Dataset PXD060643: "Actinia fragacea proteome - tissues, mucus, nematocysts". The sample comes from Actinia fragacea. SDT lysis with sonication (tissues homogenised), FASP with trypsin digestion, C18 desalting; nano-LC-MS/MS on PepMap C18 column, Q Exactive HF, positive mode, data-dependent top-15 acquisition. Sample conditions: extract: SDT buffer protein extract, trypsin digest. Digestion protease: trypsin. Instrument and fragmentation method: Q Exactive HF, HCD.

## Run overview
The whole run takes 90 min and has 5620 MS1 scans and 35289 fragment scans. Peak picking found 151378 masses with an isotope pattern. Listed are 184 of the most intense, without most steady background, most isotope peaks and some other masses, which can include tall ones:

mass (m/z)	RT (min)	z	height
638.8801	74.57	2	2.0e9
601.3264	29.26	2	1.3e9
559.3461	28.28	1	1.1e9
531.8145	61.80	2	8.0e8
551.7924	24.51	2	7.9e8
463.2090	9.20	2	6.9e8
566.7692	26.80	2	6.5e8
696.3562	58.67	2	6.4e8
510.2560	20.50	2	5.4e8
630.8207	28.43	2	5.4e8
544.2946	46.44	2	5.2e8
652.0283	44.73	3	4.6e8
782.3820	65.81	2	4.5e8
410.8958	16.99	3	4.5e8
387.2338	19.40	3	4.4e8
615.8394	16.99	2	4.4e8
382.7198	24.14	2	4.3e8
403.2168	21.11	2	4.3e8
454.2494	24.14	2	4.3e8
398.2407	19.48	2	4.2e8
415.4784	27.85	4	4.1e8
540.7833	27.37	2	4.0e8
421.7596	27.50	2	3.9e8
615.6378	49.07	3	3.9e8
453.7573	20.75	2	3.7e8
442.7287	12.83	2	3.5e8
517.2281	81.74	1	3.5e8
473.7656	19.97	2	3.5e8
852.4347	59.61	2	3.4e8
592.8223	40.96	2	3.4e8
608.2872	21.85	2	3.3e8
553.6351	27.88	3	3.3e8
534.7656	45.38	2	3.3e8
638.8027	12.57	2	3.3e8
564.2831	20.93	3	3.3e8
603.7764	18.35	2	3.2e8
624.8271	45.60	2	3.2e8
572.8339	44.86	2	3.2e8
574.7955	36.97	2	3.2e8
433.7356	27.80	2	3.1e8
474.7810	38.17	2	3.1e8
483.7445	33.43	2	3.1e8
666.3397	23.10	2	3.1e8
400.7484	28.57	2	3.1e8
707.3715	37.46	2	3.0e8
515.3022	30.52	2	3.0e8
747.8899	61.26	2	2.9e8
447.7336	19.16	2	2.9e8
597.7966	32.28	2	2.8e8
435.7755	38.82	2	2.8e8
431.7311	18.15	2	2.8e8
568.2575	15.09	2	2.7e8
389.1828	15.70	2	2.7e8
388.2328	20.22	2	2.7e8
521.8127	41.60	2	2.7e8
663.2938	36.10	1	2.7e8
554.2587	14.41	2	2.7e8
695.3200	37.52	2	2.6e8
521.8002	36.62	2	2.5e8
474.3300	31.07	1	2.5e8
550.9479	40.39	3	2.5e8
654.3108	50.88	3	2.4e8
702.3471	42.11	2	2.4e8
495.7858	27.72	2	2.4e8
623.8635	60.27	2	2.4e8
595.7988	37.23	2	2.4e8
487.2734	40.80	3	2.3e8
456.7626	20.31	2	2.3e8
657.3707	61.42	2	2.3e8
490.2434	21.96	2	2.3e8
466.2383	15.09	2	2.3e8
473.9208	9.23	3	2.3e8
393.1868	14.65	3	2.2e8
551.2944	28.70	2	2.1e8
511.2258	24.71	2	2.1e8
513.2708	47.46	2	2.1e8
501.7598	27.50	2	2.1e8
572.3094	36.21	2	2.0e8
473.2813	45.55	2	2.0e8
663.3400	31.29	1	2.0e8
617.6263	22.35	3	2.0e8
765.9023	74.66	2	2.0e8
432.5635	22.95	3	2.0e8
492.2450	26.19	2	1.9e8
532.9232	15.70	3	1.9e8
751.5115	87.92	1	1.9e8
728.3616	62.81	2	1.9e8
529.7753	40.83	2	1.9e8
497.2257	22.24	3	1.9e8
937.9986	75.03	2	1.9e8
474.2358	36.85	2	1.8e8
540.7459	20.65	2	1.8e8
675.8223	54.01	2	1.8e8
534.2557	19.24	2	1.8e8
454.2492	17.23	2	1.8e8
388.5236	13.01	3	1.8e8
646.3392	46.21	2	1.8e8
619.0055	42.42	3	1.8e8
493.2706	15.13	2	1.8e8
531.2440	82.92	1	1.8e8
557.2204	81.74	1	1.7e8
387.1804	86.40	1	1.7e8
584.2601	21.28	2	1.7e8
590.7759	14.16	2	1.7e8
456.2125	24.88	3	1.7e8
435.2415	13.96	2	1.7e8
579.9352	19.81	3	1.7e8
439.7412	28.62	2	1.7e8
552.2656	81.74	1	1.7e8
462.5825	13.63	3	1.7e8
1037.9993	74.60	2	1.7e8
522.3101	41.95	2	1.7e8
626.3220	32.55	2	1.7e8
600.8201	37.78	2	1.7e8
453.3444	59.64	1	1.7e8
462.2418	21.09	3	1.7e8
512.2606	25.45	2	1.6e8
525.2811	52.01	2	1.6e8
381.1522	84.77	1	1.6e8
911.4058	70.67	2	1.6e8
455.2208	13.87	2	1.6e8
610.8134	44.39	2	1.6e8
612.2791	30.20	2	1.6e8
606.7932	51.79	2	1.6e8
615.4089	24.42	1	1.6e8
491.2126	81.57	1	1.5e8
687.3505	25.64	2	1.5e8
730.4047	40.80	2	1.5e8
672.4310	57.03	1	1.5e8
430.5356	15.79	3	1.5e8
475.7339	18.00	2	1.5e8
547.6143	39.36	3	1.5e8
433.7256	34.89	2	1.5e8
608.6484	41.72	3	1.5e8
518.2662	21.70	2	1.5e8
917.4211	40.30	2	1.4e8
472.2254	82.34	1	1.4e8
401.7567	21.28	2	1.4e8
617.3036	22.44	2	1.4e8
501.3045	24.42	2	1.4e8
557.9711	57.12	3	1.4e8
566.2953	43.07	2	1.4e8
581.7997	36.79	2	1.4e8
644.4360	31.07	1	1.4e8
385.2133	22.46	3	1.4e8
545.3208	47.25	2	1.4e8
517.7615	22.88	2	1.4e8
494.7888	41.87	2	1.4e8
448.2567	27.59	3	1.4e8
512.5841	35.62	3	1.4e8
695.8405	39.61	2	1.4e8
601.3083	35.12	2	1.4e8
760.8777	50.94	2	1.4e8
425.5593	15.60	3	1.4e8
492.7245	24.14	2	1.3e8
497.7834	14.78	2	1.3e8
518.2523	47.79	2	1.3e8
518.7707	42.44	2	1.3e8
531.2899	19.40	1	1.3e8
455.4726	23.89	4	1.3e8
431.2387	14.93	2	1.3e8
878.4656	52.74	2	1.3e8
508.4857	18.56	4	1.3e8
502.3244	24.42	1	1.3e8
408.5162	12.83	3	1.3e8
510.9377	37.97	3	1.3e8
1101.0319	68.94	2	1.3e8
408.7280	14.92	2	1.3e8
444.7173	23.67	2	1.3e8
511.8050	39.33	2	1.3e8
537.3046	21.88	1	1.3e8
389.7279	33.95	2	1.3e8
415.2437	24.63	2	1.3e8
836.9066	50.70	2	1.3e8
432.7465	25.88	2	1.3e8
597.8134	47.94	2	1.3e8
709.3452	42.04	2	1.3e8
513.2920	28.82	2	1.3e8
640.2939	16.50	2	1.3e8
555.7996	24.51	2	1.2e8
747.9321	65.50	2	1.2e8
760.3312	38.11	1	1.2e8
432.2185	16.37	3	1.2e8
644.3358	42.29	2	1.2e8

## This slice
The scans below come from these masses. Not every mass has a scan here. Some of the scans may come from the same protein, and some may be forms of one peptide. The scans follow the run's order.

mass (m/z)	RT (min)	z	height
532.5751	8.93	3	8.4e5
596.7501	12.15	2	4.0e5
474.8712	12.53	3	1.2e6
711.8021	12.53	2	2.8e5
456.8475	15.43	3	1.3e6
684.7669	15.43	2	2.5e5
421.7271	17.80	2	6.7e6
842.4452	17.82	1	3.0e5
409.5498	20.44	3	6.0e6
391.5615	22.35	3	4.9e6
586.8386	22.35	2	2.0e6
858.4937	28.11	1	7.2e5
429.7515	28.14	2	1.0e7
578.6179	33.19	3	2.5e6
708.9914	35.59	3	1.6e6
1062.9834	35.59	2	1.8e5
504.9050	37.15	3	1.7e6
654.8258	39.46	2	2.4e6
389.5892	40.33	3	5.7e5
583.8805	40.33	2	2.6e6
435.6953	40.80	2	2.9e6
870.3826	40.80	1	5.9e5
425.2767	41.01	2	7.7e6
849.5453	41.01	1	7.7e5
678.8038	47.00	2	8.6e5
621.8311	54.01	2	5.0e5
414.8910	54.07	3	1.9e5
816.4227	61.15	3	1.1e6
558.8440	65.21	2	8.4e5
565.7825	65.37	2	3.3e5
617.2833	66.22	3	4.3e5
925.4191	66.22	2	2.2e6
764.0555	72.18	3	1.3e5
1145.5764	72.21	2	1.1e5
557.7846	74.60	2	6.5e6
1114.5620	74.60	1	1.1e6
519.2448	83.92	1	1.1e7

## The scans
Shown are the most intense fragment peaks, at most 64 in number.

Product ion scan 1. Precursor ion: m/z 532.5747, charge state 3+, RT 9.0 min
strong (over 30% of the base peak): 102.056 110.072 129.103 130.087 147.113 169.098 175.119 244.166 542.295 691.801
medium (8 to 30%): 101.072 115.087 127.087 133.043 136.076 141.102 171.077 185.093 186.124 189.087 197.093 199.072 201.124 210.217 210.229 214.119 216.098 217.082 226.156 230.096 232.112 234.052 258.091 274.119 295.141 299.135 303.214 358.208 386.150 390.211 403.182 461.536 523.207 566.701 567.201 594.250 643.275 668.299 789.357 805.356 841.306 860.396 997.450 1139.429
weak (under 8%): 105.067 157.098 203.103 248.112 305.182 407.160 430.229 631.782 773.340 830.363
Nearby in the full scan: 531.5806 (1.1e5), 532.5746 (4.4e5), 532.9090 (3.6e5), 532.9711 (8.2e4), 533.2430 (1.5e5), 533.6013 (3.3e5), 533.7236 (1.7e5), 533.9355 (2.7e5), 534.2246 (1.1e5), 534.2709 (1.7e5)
Sequence: VNPC[Carbamidomethyl]QHASC[Carbamidomethyl]PSNPK
Posterior probability: 0.99
Alternative assignments: none in contention
Peak annotations: Q immonium = 101.072, H immonium = 110.072, y1-H2O = 129.103, y1-NH3 = 130.087, C(cam) immonium = 133.043, y1 = 147.113, a2 = 186.124, b2-NH3 = 197.093, b2 = 214.119, y2-H2O = 226.156, y2 = 244.166, PSN internal = 299.135, y3 = 358.208, PC[Carbamidomethyl]Q internal = 386.150, y12^3 = 461.536, PC[Carbamidomethyl]QH internal = 523.207, y5 = 542.295, PC[Carbamidomethyl]QHA internal = 594.250, y11^2 = 643.275, y12^2 = 691.801, y7 = 789.357, y8 = 860.396, y9 = 997.450

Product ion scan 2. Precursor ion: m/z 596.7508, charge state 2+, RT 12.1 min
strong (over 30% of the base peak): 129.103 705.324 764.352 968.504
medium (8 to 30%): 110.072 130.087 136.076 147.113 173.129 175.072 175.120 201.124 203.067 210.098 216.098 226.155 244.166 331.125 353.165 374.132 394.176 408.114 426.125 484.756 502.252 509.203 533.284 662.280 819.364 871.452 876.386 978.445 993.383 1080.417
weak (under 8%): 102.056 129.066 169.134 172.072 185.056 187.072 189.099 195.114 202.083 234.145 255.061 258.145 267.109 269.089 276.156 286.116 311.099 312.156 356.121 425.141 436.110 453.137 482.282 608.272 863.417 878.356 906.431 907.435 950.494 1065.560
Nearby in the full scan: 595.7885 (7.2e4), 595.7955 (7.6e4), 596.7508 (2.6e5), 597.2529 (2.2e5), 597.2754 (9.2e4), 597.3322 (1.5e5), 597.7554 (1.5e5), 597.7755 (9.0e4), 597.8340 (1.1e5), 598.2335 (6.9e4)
Sequence: DSNGNPVDC[Carbamidomethyl]SK
Posterior probability: 0.99
Alternative assignments: none in contention
Peak annotations: y1-H2O = 129.103, y1-NH3 = 130.087, y1 = 147.113, a2 = 175.072, b2-H2O = 185.056, b2 = 203.067, y2 = 234.145, NGN internal = 286.116, PVD internal = 312.156, y6^2 = 353.165, b4-H2O = 356.121, b4 = 374.132, y3 = 394.176, y4 = 509.203, y5 = 608.272, y6 = 705.324, y7 = 819.364, y8 = 876.386

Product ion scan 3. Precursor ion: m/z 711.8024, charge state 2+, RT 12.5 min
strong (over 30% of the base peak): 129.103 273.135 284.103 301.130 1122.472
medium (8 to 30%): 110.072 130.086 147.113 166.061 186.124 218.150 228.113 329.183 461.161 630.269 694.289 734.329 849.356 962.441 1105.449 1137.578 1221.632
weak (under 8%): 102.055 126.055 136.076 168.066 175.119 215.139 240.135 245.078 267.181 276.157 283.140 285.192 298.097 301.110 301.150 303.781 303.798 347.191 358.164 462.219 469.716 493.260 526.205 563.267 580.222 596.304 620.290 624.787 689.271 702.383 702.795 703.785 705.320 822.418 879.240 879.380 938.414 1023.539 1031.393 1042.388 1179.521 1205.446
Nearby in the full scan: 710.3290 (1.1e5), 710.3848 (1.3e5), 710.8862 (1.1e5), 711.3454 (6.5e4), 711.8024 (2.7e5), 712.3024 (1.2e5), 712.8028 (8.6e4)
Sequence: YHC[Carbamidomethyl]LDNGTDEAK
Posterior probability: 0.99
Alternative assignments: none in contention
Peak annotations: E immonium = 102.055, H immonium = 110.072, y1-H2O = 129.103, y1-NH3 = 130.086, Y immonium = 136.076, y1 = 147.113, y2 = 218.150, DE internal = 245.078, a2 = 273.135, HC[Carbamidomethyl] internal = 298.097, b2 = 301.130, y3-H2O = 329.183, y3 = 347.191, b3 = 461.161, y4 = 462.219, HC[Carbamidomethyl]LD internal = 526.205, y5 = 563.267, y6 = 620.290, y11^2 = 630.269, b5 = 689.271, prec-H2O^2 = 702.795, y7 = 734.329, y8 = 849.356, y9 = 962.441, y10-NH3 = 1105.449, y10 = 1122.472, b10 = 1205.446

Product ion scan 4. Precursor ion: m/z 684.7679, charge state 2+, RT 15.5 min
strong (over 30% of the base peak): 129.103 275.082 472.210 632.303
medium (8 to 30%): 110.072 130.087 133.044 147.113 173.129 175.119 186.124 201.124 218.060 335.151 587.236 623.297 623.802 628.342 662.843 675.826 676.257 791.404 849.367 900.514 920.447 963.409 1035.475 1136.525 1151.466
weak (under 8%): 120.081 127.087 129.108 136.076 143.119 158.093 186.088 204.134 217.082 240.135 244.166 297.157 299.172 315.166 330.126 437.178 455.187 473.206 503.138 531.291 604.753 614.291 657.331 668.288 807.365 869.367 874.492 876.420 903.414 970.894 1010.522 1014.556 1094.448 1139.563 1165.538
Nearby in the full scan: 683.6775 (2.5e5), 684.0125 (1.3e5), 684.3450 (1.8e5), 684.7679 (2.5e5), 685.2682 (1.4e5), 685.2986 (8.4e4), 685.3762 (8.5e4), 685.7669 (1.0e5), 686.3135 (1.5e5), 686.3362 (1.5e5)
Sequence: C[Carbamidomethyl]GGMNYVDHC[Carbamidomethyl]R
Posterior probability: 0.99
Alternative assignments: none in contention
Peak annotations: H immonium = 110.072, a1 = 133.044, Y immonium = 136.076, y1-NH3 = 158.093, y1 = 175.119, b2 = 218.060, b3 = 275.082, y2 = 335.151, y3-NH3 = 455.187, y3 = 472.210, y7-H2O^2 = 473.206, b5-NH3 = 503.138, y4 = 587.236, y10^2 = 604.753, y5-H2O = 668.288, prec-NH3^2 = 676.257, y6 = 849.367, y7 = 963.409, y8 = 1094.448, y9 = 1151.466

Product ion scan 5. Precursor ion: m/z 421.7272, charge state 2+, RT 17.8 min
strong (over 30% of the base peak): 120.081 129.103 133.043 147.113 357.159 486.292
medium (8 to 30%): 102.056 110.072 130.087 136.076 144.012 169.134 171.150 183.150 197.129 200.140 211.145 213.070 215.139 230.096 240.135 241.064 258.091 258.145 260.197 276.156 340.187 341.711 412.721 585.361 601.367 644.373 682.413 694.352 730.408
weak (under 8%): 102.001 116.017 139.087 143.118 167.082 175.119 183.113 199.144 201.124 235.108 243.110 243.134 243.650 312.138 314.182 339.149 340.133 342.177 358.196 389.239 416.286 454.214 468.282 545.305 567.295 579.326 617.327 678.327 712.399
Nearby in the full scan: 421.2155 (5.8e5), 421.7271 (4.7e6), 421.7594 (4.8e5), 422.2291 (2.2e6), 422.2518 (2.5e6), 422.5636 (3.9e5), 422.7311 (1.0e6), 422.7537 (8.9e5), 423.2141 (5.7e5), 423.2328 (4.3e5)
Sequence: C[Carbamidomethyl]PVPIEK
Posterior probability: 0.99
Alternative assignments: none in contention
Peak annotations: E immonium = 102.056, y1-H2O = 129.103, y1-NH3 = 130.087, a1 = 133.043, y1 = 147.113, PV-CO internal = 169.134, PI-CO internal = 183.150, PV internal = 197.129, PI internal = 211.145, IE-CO internal = 215.139, a2 = 230.096, IE internal = 243.134, y4^2 = 243.650, b2 = 258.091, y2-H2O = 258.145, y2 = 276.156, b3-H2O = 339.149, PIE internal = 340.187, y6^2 = 341.711, b3 = 357.159, y3 = 389.239, prec-H2O^2 = 412.721, b4 = 454.214, y4-H2O = 468.282, y4 = 486.292, b5 = 567.295, y5 = 585.361, b6-H2O = 678.327, y6 = 682.413

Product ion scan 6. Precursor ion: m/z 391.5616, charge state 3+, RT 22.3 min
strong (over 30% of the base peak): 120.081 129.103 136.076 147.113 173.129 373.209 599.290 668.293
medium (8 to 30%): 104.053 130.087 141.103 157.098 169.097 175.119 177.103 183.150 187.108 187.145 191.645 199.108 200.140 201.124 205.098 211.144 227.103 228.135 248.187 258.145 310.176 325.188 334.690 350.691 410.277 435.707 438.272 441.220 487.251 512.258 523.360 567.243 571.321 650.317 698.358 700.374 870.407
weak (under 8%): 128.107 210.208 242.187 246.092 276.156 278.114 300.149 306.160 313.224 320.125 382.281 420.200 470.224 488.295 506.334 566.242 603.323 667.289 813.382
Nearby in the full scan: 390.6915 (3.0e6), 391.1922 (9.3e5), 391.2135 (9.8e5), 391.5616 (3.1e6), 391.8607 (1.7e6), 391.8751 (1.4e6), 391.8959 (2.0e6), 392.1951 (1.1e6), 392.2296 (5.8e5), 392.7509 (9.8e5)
Sequence: LKAPIYNPEK
Posterior probability: 0.99
Alternative assignments: none in contention
Peak annotations: y1-H2O = 129.103, y1-NH3 = 130.087, Y immonium = 136.076, y1 = 147.113, y3^2 = 187.108, b2 = 242.187, y2-H2O = 258.145, y2 = 276.156, b3 = 313.224, y3 = 373.209, a4 = 382.281, b4 = 410.277, y4-NH3 = 470.224, y4 = 487.251, b5-NH3 = 506.334, b5 = 523.360, y5 = 650.317

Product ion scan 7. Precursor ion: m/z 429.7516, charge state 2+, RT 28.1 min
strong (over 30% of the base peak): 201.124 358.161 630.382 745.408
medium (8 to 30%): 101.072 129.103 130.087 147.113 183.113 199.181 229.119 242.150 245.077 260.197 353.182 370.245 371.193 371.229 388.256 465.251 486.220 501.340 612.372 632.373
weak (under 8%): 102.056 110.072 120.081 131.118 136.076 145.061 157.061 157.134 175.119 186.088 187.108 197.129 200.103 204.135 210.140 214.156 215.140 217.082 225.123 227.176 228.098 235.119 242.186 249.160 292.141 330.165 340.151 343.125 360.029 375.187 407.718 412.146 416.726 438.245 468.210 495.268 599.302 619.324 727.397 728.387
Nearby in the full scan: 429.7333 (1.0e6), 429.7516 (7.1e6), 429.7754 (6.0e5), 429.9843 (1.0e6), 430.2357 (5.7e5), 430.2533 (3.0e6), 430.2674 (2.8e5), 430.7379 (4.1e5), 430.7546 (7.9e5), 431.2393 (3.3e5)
Sequence: IDEIQIK
Posterior probability: 0.99
Alternative assignments: none in contention
Peak annotations: Q immonium = 101.072, E immonium = 102.056, y1-H2O = 129.103, y1-NH3 = 130.087, y1 = 147.113, a2 = 201.124, IQ-CO internal = 214.156, DE-CO internal = 217.082, b2 = 229.119, IQ internal = 242.150, y2-H2O = 242.186, DE internal = 245.077, y2 = 260.197, a3 = 330.165, b3-H2O = 340.151, EIQ-H2O internal = 353.182, b3 = 358.161, y3-H2O = 370.245, EIQ internal = 371.193, y3-NH3 = 371.229, y3 = 388.256, DEIQ internal = 486.220, y4 = 501.340, b5 = 599.302, y5-H2O = 612.372, y5 = 630.382, y6-H2O = 727.397, y6-NH3 = 728.387, y6 = 745.408

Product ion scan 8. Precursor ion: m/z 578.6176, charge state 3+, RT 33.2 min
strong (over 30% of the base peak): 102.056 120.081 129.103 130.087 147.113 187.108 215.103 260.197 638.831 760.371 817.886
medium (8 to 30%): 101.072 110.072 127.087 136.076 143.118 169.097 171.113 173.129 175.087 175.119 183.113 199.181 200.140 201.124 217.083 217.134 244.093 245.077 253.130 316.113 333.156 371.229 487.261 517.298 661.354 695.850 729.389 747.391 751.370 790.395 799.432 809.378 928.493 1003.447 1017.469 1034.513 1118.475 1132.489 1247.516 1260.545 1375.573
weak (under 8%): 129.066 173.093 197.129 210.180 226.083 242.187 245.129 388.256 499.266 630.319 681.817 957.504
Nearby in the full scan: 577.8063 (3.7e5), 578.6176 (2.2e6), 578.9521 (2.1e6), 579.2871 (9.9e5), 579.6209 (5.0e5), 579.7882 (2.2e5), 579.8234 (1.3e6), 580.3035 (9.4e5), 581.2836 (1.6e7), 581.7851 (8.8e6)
Sequence: no confident match

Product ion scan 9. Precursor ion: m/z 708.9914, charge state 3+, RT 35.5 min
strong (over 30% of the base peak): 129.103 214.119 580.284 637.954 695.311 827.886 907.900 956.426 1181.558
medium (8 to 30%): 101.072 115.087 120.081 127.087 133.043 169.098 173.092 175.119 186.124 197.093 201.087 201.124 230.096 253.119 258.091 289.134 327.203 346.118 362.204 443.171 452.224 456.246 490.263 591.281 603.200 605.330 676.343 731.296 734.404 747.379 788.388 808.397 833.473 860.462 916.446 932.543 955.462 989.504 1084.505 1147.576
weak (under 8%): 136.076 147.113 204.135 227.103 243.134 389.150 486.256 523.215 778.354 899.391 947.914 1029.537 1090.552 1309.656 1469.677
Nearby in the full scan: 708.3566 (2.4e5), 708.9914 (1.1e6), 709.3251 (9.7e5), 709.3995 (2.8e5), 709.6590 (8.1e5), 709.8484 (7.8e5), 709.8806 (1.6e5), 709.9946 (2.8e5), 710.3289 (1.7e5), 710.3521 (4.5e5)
Sequence: VNPC[Carbamidomethyl]GQC[Carbamidomethyl]KPEFLDQYNR
Posterior probability: 0.99
Alternative assignments: none in contention
Peak annotations: Q immonium = 101.072, F immonium = 120.081, C(cam) immonium = 133.043, Y immonium = 136.076, y1 = 175.119, a2 = 186.124, b2-NH3 = 197.093, b2 = 214.119, PE internal = 227.103, PC[Carbamidomethyl]-CO internal = 230.096, PC[Carbamidomethyl] internal = 258.091, C[Carbamidomethyl]K internal = 289.134, C[Carbamidomethyl]GQ internal = 346.118, PC[Carbamidomethyl]GQ internal = 443.171, y3 = 452.224, y4 = 580.284, y9^2 = 591.281, PC[Carbamidomethyl]GQC[Carbamidomethyl] internal = 603.200, y15^3 = 637.954, y5 = 695.311, PC[Carbamidomethyl]GQC[Carbamidomethyl]K internal = 731.296, y6 = 808.397, y13^2 = 827.886, y14-NH3^2 = 899.391, y14^2 = 907.900, y15-NH3^2 = 947.914, y7 = 955.462, y15^2 = 956.426, y8 = 1084.505, y9 = 1181.558, y10 = 1309.656, y11 = 1469.677
Apparently also in the isolation window: EAAGTELAWQSAGK, 2+, precursor 709.85. Ions: y1 = 147.113, b2 = 201.087, y2 = 204.135, y4 = 362.204, y5 = 490.263, y6 = 676.343, y7 = 747.379, y8 = 860.462, y9 = 989.504, y10 = 1090.552, y11 = 1147.576

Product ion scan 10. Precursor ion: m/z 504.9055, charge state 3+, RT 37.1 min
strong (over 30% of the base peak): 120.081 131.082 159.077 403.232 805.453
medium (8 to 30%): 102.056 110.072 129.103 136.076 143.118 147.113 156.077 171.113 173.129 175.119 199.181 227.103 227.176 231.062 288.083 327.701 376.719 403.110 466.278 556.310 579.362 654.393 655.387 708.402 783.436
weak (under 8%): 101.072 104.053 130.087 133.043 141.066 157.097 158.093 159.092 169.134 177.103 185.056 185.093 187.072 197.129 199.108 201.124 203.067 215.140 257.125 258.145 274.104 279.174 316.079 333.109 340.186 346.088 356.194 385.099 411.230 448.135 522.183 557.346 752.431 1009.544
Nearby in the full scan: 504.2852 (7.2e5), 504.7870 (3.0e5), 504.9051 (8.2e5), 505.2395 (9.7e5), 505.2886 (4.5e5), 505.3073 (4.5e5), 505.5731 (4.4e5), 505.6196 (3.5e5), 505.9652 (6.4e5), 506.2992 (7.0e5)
Sequence: SADDDGFPE[Methyl]VYKR
Posterior probability: 0.35
Alternative assignments: SADDDGFPEVYK[Methyl]R (0.15)
Peak annotations for the first candidate: F immonium = 120.081, a2 = 131.082, Y immonium = 136.076, b2-H2O = 141.066, y1-NH3 = 158.093, b2 = 159.077, y1 = 175.119, AD internal = 187.072, DD-CO internal = 203.067, DD internal = 231.062, b3 = 274.104, DDG internal = 288.083, PE[Methyl]V internal = 340.186, DDD internal = 346.088, DDDG internal = 403.110, y6^2 = 403.232, y3 = 466.278, y5 = 708.402, y6 = 805.453, y8 = 1009.544

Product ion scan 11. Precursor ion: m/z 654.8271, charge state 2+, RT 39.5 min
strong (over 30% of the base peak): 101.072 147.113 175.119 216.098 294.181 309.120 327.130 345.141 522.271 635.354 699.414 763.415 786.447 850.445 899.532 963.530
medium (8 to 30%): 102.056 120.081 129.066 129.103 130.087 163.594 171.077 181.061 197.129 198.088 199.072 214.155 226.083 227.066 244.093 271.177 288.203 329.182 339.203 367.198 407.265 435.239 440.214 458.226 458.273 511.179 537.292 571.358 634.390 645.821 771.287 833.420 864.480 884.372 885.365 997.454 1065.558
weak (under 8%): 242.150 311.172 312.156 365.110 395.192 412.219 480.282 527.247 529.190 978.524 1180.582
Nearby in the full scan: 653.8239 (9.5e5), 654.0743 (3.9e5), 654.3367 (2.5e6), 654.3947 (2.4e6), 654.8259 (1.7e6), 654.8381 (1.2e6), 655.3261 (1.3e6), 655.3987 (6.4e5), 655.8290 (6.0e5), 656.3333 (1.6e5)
Sequence: QDSNTENLIFK
Posterior probability: 0.99
Alternative assignments: none in contention
Peak annotations: a1 = 101.072, E immonium = 102.056, F immonium = 120.081, y1-H2O = 129.103, y1-NH3 = 130.087, y1 = 147.113, a2 = 216.098, b2-H2O = 226.083, b2-NH3 = 227.066, b2 = 244.093, y2 = 294.181, NTE-H2O internal = 327.130, NTE internal = 345.141, y3 = 407.265, TENL internal = 458.226, b5-NH3 = 529.190, y5 = 634.390, prec-H2O^2 = 645.821, b7-H2O = 771.287, y7 = 864.480, b8-H2O = 884.372, b8-NH3 = 885.365, y8 = 978.524, b9-H2O = 997.454, y9 = 1065.558, y10 = 1180.582

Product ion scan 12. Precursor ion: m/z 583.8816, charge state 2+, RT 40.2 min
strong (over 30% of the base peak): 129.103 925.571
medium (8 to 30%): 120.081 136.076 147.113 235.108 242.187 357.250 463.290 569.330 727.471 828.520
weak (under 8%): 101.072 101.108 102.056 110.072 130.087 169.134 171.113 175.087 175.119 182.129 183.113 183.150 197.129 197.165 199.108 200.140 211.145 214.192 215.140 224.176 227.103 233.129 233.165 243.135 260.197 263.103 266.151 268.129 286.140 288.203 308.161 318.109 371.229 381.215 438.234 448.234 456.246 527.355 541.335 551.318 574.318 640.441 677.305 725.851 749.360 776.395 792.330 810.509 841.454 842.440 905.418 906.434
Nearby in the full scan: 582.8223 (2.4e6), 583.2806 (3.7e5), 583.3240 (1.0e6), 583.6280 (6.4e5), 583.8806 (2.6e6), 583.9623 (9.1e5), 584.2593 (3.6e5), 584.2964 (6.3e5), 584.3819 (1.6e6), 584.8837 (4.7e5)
Sequence: KIPTSIGIPLK
Posterior probability: 0.99
Alternative assignments: none in contention
Peak annotations: a1 = 101.108, y1-H2O = 129.103, y1-NH3 = 130.087, y1 = 147.113, a2 = 214.192, b2-H2O = 224.176, b2 = 242.187, y2 = 260.197, PTS-H2O internal = 268.129, PTS internal = 286.140, y3 = 357.250, SIGI internal = 371.229, PTSIG internal = 456.246, y9^2 = 463.290, y5 = 527.355, PTSIGI internal = 569.330, y6 = 640.441, y7 = 727.471, b8 = 810.509, y8 = 828.520, y9 = 925.571
Apparently also in the isolation window: DFIDNDAAMR, 2+, precursor 584.26. Ions: y1 = 175.119, b2 = 263.103, y4 = 448.234, y6 = 677.305, y7 = 792.330, y8 = 905.418

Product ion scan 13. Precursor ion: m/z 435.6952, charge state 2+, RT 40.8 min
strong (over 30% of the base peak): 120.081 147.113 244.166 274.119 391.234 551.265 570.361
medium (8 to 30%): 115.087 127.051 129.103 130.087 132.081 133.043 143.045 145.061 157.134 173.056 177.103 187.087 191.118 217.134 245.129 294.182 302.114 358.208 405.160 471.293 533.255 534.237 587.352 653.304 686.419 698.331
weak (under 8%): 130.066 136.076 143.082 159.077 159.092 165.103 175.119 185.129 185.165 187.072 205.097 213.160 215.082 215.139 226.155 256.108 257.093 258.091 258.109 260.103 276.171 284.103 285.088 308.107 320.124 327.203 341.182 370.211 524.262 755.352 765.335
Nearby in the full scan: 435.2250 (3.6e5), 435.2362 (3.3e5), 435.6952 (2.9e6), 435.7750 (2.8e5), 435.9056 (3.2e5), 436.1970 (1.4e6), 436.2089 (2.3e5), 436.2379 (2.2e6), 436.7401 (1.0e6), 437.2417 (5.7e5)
Sequence: DGFC[Carbamidomethyl]PFK
Posterior probability: 0.99
Alternative assignments: none in contention
Peak annotations: F immonium = 120.081, y1-H2O = 129.103, y1-NH3 = 130.087, C(cam) immonium = 133.043, a2 = 145.061, y1 = 147.113, b2 = 173.056, GF-CO internal = 177.103, GF internal = 205.097, PF-CO internal = 217.134, PF internal = 245.129, C[Carbamidomethyl]P internal = 258.091, y2-H2O = 276.171, y2 = 294.182, b3-H2O = 302.114, FC[Carbamidomethyl] internal = 308.107, b3 = 320.124, y3 = 391.234, FC[Carbamidomethyl]P internal = 405.160, y4-H2O = 533.255, y4-NH3 = 534.237, y4 = 551.265, y5 = 698.331, y6 = 755.352

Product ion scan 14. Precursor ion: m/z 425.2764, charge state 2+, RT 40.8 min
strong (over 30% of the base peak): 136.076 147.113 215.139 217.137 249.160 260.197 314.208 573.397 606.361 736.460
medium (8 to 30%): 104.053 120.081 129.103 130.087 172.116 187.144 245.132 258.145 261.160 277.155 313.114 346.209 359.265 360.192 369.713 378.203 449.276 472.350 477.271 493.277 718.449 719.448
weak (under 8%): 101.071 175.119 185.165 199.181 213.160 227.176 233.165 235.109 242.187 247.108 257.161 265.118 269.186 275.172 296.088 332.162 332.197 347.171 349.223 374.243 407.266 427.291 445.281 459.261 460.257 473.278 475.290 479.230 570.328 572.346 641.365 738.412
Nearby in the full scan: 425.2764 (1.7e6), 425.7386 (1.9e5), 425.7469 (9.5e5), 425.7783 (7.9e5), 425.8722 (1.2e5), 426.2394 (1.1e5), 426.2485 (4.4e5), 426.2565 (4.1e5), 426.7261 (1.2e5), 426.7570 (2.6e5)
Sequence: IYTLVIK
Posterior probability: 0.99
Alternative assignments: none in contention
Peak annotations: y1-H2O = 129.103, y1-NH3 = 130.087, Y immonium = 136.076, y1 = 147.113, LV-CO internal = 185.165, TL-CO internal = 187.144, LV internal = 213.160, TL internal = 215.139, y2-H2O = 242.187, YT-H2O internal = 247.108, a2 = 249.160, y2 = 260.197, YT internal = 265.118, b2 = 277.155, TLV internal = 314.208, y3 = 359.265, b3-H2O = 360.192, b3 = 378.203, TLVI internal = 427.291, y4 = 472.350, b4-H2O = 473.278, YTLV internal = 477.271, b5-H2O = 572.346, y5 = 573.397, y6-H2O = 718.449, y6 = 736.460
Apparently also in the isolation window: MLLFAQK, 2+, precursor 425.75. Ions: b2 = 245.132, y2 = 275.172, y3 = 346.209, y4 = 493.277, y5 = 606.361, y6 = 719.448

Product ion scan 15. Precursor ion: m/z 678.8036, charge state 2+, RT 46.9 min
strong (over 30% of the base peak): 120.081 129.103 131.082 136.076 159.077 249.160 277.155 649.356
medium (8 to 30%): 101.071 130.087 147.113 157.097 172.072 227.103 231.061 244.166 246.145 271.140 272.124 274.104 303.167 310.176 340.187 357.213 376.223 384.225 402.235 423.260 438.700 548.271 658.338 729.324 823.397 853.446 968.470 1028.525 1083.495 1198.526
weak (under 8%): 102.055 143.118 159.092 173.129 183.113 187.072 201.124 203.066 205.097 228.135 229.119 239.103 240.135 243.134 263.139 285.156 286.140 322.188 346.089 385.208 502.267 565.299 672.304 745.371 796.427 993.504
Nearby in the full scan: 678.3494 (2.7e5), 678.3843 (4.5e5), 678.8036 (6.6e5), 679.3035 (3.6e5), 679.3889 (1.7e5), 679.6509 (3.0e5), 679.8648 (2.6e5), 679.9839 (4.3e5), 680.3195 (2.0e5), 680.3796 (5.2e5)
Sequence: SADDDGFPE[Methyl]VYK
Posterior probability: 0.60
Alternative assignments: none in contention
Peak annotations: F immonium = 120.081, y1-H2O = 129.103, y1-NH3 = 130.087, a2 = 131.082, Y immonium = 136.076, y1 = 147.113, b2 = 159.077, b3 = 274.104, y2 = 310.176, PE[Methyl]V internal = 340.187, DDD internal = 346.089, y5 = 649.356, y6 = 796.427, y7 = 853.446, y8 = 968.470, y9 = 1083.495, y10 = 1198.526

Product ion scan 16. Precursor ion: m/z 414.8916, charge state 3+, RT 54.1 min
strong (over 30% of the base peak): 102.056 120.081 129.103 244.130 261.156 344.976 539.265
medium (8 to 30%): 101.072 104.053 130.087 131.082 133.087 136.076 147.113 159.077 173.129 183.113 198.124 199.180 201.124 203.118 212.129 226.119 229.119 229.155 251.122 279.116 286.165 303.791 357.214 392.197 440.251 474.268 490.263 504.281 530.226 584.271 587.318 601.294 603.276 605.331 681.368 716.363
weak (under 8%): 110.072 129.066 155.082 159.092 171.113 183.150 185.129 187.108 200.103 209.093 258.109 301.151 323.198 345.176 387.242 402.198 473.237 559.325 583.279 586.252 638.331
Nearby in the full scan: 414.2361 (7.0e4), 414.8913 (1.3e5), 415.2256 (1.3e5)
Sequence: KDLFTVFMNK
Posterior probability: 0.99
Alternative assignments: none in contention
Peak annotations: M immonium = 104.053, F immonium = 120.081, y1-H2O = 129.103, y1-NH3 = 130.087, y2^2 = 131.082, y1 = 147.113, b2-H2O = 226.119, b2 = 244.130, y2 = 261.156, b3 = 357.214, y3 = 392.197, b4 = 504.281, y4 = 539.265, b5-H2O = 587.318, b5 = 605.331, y5 = 638.331

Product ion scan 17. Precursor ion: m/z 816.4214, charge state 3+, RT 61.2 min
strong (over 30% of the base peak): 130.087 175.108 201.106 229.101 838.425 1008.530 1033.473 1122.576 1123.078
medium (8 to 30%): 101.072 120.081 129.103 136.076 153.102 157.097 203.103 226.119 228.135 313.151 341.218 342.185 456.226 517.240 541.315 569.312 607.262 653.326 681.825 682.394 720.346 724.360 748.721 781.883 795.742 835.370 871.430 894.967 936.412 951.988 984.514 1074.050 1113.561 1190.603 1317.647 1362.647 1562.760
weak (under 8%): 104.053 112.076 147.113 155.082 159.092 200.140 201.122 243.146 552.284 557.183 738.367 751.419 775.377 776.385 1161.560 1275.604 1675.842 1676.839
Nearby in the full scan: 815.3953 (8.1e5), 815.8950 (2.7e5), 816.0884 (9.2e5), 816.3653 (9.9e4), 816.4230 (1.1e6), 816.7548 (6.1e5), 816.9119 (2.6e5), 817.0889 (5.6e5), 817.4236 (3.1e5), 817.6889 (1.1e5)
Sequence: TTPMLNLLSLSNKPTDISANC[Carbamidomethyl]R with an M+1 precursor
Posterior probability: 0.99
Alternative assignments: none in contention
Peak annotations: M immonium = 104.053, a2 = 175.108, LN-CO internal = 200.140, PM-CO internal = 201.106, LS internal = 201.122, b2 = 203.103, LN internal = 228.135, PM internal = 229.101, NK internal = 243.146, LNL internal = 341.218, PML internal = 342.185, PMLN internal = 456.226, y9^2 = 517.240, PMLNL internal = 569.312, y5 = 607.262, y12^2 = 681.825, PMLNLL internal = 682.394, y6 = 720.346, y13^2 = 738.367, y20^3 = 748.721, y14^2 = 781.883, y7 = 835.370, y15^2 = 838.425, y16^2 = 894.967, y8 = 936.412, y17^2 = 951.988, y18^2 = 1008.530, y9 = 1033.473, y19^2 = 1074.050, y20^2 = 1122.576, y20^2 isotope = 1123.078, y10 = 1161.560, y11 = 1275.604, y12 = 1362.647, y14 = 1562.760, y15 = 1675.842, y15 isotope = 1676.839

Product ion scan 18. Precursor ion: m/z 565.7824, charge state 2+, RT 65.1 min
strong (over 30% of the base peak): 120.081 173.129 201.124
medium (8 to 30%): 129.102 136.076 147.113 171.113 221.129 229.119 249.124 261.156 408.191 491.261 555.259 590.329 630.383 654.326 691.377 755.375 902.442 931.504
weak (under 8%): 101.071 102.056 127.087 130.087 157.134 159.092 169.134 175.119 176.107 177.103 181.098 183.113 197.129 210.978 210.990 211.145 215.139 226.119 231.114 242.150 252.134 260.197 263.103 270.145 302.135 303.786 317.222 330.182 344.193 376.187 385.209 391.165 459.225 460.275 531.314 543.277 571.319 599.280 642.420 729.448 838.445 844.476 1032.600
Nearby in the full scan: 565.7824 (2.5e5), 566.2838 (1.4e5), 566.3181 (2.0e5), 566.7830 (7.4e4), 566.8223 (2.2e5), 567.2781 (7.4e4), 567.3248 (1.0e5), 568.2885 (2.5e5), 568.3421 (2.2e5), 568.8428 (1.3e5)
Sequence: DLFTVFM[Oxidation]NK
Posterior probability: 0.99
Alternative assignments: none in contention
Peak annotations: F immonium = 120.081, y1-H2O = 129.102, y1-NH3 = 130.087, y1 = 147.113, a2 = 201.124, FT-CO internal = 221.129, b2 = 229.119, FT-H2O internal = 231.114, FT internal = 249.124, y2 = 261.156, y3-CH4SO = 344.193, b3 = 376.187, y3-NH3 = 391.165, y3 = 408.191, b4-H2O = 459.225, y4-CH4SO = 491.261, y4 = 555.259, y5-CH4SO = 590.329, y5 = 654.326, y6-CH4SO = 691.377, y6 = 755.375, y7-CH4SO = 838.445, y7 = 902.442

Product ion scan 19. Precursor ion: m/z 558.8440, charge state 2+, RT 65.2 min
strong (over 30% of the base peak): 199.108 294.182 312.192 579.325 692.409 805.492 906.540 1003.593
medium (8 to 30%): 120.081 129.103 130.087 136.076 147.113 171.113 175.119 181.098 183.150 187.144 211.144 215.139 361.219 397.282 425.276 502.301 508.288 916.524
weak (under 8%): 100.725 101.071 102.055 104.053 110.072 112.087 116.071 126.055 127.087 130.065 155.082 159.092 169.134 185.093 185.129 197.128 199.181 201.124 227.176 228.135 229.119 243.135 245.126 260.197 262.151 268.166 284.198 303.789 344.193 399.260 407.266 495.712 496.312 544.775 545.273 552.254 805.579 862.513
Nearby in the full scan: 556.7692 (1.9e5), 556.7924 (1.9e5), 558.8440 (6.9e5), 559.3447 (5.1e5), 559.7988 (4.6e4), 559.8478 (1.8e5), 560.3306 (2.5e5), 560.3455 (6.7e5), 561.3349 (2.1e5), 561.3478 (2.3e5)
Sequence: IPTIIAFVSR
Posterior probability: 0.99
Alternative assignments: none in contention
Peak annotations: R-NH3 immonium = 112.087, F immonium = 120.081, PT-CO internal = 171.113, y1 = 175.119, PT-H2O internal = 181.098, a2 = 183.150, IA internal = 185.129, TI-CO internal = 187.144, TI-H2O internal = 197.128, PT internal = 199.108, II-CO internal = 199.181, b2 = 211.144, TI internal = 215.139, II internal = 227.176, y2-NH3 = 245.126, y2 = 262.151, a3 = 284.198, b3-H2O = 294.182, b3 = 312.192, y3-NH3 = 344.193, y3 = 361.219, a4 = 397.282, TIIA internal = 399.260, b4-H2O = 407.266, b4 = 425.276, PTIIA internal = 496.312, y9^2 = 502.301, y4 = 508.288, y5 = 579.325, y6 = 692.409, y7 = 805.492, y8 = 906.540, y9 = 1003.593

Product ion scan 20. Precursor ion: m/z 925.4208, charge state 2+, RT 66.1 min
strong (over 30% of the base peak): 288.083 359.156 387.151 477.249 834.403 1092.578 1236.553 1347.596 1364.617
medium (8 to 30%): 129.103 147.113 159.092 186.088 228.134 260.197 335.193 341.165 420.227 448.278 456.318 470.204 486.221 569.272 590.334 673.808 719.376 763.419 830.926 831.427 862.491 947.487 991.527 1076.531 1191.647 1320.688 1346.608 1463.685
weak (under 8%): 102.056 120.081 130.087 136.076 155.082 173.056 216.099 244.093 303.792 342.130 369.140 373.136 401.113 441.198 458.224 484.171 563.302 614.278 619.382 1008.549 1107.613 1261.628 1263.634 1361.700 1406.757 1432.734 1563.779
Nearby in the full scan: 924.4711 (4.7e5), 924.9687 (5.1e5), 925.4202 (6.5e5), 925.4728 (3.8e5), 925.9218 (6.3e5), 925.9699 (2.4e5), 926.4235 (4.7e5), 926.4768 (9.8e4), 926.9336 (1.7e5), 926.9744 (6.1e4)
Sequence: DGDVVQC[Carbamidomethyl]EIDEIGC[Carbamidomethyl]IK
Posterior probability: 0.99
Alternative assignments: none in contention
Peak annotations: E immonium = 102.056, y1-H2O = 129.103, y1-NH3 = 130.087, y1 = 147.113, b2 = 173.056, VQ internal = 228.134, y2 = 260.197, b3 = 288.083, a4 = 359.156, b4-H2O = 369.140, b4 = 387.151, y3 = 420.227, a5 = 458.224, y4 = 477.249, b5 = 486.221, y5 = 590.334, b6 = 614.278, y11-H2O^2 = 673.808, y6 = 719.376, y7 = 834.403, y8 = 947.487, y9 = 1076.531, y10 = 1236.553, y11-H2O = 1346.608, y11-NH3 = 1347.596, y11 = 1364.617, y12 = 1463.685

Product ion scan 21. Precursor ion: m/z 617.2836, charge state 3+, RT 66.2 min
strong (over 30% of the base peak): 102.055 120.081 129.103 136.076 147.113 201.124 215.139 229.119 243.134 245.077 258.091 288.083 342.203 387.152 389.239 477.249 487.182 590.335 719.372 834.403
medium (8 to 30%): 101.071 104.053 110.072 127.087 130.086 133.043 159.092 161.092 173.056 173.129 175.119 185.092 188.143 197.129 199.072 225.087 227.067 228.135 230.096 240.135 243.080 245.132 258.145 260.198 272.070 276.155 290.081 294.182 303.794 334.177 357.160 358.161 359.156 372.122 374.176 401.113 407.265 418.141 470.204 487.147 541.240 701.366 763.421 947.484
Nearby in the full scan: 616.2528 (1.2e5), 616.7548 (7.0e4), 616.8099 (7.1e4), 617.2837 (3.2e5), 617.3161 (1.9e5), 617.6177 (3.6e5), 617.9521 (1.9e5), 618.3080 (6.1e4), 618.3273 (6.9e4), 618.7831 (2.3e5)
The same neutral mass as scan 20, at another charge and at about the same time. Recurring here: scan 20's b4, y1, y2, y4, y5, y6, y7 and y8.
Sequence: DGDVVQC[Carbamidomethyl]EIDEIGC[Carbamidomethyl]IK
Posterior probability: 0.99
Alternative assignments: none in contention
Peak annotations: Q immonium = 101.071, E immonium = 102.055, y1-H2O = 129.103, y1-NH3 = 130.086, C(cam) immonium = 133.043, y1 = 147.113, b2 = 173.056, y2 = 260.198, b3 = 288.083, EID internal = 358.161, a4 = 359.156, b4 = 387.152, QC[Carbamidomethyl]E internal = 418.141, y4 = 477.249, y5 = 590.335, y6-H2O = 701.366, y6 = 719.372, y7 = 834.403, y8 = 947.484

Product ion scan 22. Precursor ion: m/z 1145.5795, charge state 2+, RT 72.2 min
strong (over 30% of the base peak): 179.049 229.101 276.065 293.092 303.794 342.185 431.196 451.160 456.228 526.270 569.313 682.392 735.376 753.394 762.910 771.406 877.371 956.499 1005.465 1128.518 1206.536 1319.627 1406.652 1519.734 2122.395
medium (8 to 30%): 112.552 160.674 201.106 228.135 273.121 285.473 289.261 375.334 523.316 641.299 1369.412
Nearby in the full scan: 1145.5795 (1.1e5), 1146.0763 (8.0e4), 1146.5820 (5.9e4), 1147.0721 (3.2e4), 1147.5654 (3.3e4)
Sequence: TTPMLNLLSLSNKPTDISANC[Carbamidomethyl]
Posterior probability: 0.99
Alternative assignments: none in contention
Peak annotations: y1 = 179.049, PM-CO internal = 201.106, LN internal = 228.135, PM internal = 229.101, SAN internal = 273.121, y2-NH3 = 276.065, y2 = 293.092, PML internal = 342.185, b4 = 431.196, y4 = 451.160, PMLN internal = 456.228, b5-H2O = 526.270, PMLNL internal = 569.313, b6-NH3 = 641.299, PMLNLL internal = 682.392, b7-H2O = 753.394, b7 = 771.406, y8 = 877.371, y9 = 1005.465, y11 = 1206.536, y12 = 1319.627, y13 = 1406.652, y14 = 1519.734

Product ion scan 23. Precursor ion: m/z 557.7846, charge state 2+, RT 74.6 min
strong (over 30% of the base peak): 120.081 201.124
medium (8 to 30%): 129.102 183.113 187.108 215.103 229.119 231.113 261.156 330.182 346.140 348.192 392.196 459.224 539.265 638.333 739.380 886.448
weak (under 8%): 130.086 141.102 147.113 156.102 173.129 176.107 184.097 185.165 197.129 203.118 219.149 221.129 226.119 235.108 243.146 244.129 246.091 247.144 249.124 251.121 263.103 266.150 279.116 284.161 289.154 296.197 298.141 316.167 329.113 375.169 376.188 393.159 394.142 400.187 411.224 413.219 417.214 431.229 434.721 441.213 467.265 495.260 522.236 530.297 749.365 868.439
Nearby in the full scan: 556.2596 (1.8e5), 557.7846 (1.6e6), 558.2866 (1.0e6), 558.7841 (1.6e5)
Against scan 18, the neutral mass is about 16.00 Da lighter. The peaks in common include that scan's b2, b3, y1 and y2. Moved by the same mass: that scan's y3 to 392.196, y4 to 539.265, y5 to 638.333, y6 to 739.380, y7 to 886.448.
Sequence: DLFTVFMNK
Posterior probability: 0.99
Alternative assignments: none in contention
Peak annotations: F immonium = 120.081, y1-H2O = 129.102, y1-NH3 = 130.086, y1 = 147.113, a2 = 201.124, VF-CO internal = 219.149, FT-CO internal = 221.129, b2 = 229.119, FT-H2O internal = 231.113, y2-H2O = 243.146, y2-NH3 = 244.129, MN internal = 246.091, VF internal = 247.144, FT internal = 249.124, FM-CO internal = 251.121, y2 = 261.156, FM internal = 279.116, a3 = 348.192, y3-NH3 = 375.169, b3 = 376.188, y3 = 392.196, FMN internal = 393.159, y7-H2O^2 = 434.721, b4-H2O = 459.224, FTVF internal = 495.260, y4-NH3 = 522.236, y4 = 539.265, y5 = 638.333, y6 = 739.380, y7-H2O = 868.439, y7 = 886.448

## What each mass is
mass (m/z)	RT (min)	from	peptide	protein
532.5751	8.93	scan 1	VNPC[Carbamidomethyl]QHASC[Carbamidomethyl]PSNPK	Uncharacterized protein LOC116299336 (A0A6P8I9C2)
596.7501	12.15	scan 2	DSNGNPVDC[Carbamidomethyl]SK	Uncharacterized protein LOC116299336 (A0A6P8I9C2)
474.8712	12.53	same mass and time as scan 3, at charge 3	YHC[Carbamidomethyl]LDNGTDEAK	Uncharacterized protein LOC116290940 isoform X2 (A0A6P8HMQ2)
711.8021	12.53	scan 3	YHC[Carbamidomethyl]LDNGTDEAK	Uncharacterized protein LOC116290940 isoform X2 (A0A6P8HMQ2)
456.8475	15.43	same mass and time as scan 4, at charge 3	C[Carbamidomethyl]GGMNYVDHC[Carbamidomethyl]R	Fumarylacetoacetate hydrolase domain-containing protein 2-like (A0A6P8IKK9)
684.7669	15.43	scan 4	C[Carbamidomethyl]GGMNYVDHC[Carbamidomethyl]R	Fumarylacetoacetate hydrolase domain-containing protein 2-like (A0A6P8IKK9)
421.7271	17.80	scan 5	C[Carbamidomethyl]PVPIEK	Uncharacterized protein LOC116290940 isoform X2 (A0A6P8HMQ2)
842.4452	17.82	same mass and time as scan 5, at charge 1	C[Carbamidomethyl]PVPIEK	Uncharacterized protein LOC116290940 isoform X2 (A0A6P8HMQ2)
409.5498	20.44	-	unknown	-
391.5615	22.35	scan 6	LKAPIYNPEK	Fumarylacetoacetate hydrolase domain-containing protein 2-like (A0A6P8IKK9)
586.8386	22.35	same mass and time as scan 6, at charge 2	LKAPIYNPEK	Fumarylacetoacetate hydrolase domain-containing protein 2-like (A0A6P8IKK9)
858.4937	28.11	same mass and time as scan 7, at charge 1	IDEIQIK	Uncharacterized protein LOC116290940 isoform X2 (A0A6P8HMQ2)
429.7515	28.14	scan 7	IDEIQIK	Uncharacterized protein LOC116290940 isoform X2 (A0A6P8HMQ2)
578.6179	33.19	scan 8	unknown	-
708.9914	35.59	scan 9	VNPC[Carbamidomethyl]GQC[Carbamidomethyl]KPEFLDQYNR	Uncharacterized protein LOC116299336 (A0A6P8I9C2)
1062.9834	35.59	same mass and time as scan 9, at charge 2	VNPC[Carbamidomethyl]GQC[Carbamidomethyl]KPEFLDQYNR	Uncharacterized protein LOC116299336 (A0A6P8I9C2)
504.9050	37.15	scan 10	SADDDGFPE[Methyl]VYKR (only a guess)	Uncharacterized protein LOC116290940 isoform X2 (A0A6P8HMQ2), if the peptide is right
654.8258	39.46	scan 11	QDSNTENLIFK	Fumarylacetoacetate hydrolase domain-containing protein 2-like (A0A6P8IKK9)
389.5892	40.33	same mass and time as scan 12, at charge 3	KIPTSIGIPLK	Uncharacterized protein LOC116290940 isoform X2 (A0A6P8HMQ2)
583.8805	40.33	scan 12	KIPTSIGIPLK	Uncharacterized protein LOC116290940 isoform X2 (A0A6P8HMQ2)
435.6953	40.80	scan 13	DGFC[Carbamidomethyl]PFK	Uncharacterized protein LOC116299336 (A0A6P8I9C2)
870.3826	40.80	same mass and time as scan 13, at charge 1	DGFC[Carbamidomethyl]PFK	Uncharacterized protein LOC116299336 (A0A6P8I9C2)
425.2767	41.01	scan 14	IYTLVIK	Uncharacterized protein LOC116290940 isoform X2 (A0A6P8HMQ2)
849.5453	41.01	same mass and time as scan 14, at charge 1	IYTLVIK	Uncharacterized protein LOC116290940 isoform X2 (A0A6P8HMQ2)
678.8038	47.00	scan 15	SADDDGFPE[Methyl]VYK (uncertain)	Uncharacterized protein LOC116290940 isoform X2 (A0A6P8HMQ2), if the peptide is right
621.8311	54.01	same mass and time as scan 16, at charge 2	KDLFTVFMNK	Uncharacterized protein LOC116290940 isoform X2 (A0A6P8HMQ2)
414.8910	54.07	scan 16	KDLFTVFMNK	Uncharacterized protein LOC116290940 isoform X2 (A0A6P8HMQ2)
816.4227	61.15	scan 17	TTPMLNLLSLSNKPTDISANC[Carbamidomethyl]R with an M+1 precursor	Uncharacterized protein LOC116290940 isoform X2 (A0A6P8HMQ2)
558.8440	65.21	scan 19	IPTIIAFVSR	Fumarylacetoacetate hydrolase domain-containing protein 2-like (A0A6P8IKK9)
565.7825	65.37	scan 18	DLFTVFM[Oxidation]NK	Uncharacterized protein LOC116290940 isoform X2 (A0A6P8HMQ2)
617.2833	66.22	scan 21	DGDVVQC[Carbamidomethyl]EIDEIGC[Carbamidomethyl]IK	Fumarylacetoacetate hydrolase domain-containing protein 2-like (A0A6P8IKK9)
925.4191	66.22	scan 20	DGDVVQC[Carbamidomethyl]EIDEIGC[Carbamidomethyl]IK	Fumarylacetoacetate hydrolase domain-containing protein 2-like (A0A6P8IKK9)
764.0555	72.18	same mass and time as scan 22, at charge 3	TTPMLNLLSLSNKPTDISANC[Carbamidomethyl]	Uncharacterized protein LOC116290940 isoform X2 (A0A6P8HMQ2)
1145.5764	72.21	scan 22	TTPMLNLLSLSNKPTDISANC[Carbamidomethyl]	Uncharacterized protein LOC116290940 isoform X2 (A0A6P8HMQ2)
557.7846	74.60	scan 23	DLFTVFMNK	Uncharacterized protein LOC116290940 isoform X2 (A0A6P8HMQ2)
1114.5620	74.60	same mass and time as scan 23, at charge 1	DLFTVFMNK	Uncharacterized protein LOC116290940 isoform X2 (A0A6P8HMQ2)
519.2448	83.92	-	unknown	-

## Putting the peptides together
- Scans 1, 2, 9 and 13: 4 peptides of Uncharacterized protein LOC116299336 (LOC116299336, A0A6P8I9C2, Actinia tenebrosa). These scans cover residues 290-306, 521-527, 611-621 and 897-910 of its 1321 residues.
- Scans 3, 5, 7, 12, 14, 16, 17, 18, 22 and 23: 9 peptides of Uncharacterized protein LOC116290940 isoform X2 (LOC116290940, A0A6P8HMQ2, Actinia tenebrosa). These scans cover residues 866-876, 895-916, 950-956, 1174-1180, 1524-1533, 1540-1546 and 1708-1719 of its 1763 residues. Scans 10 and 15 may belong here too.
- Scans 4, 6, 11, 19, 20 and 21: 5 peptides of Fumarylacetoacetate hydrolase domain-containing protein 2-like (LOC116302201, A0A6P8IKK9, Actinia tenebrosa). These scans cover residues 70-79, 82-92, 217-237 and 267-282 of its 288 residues.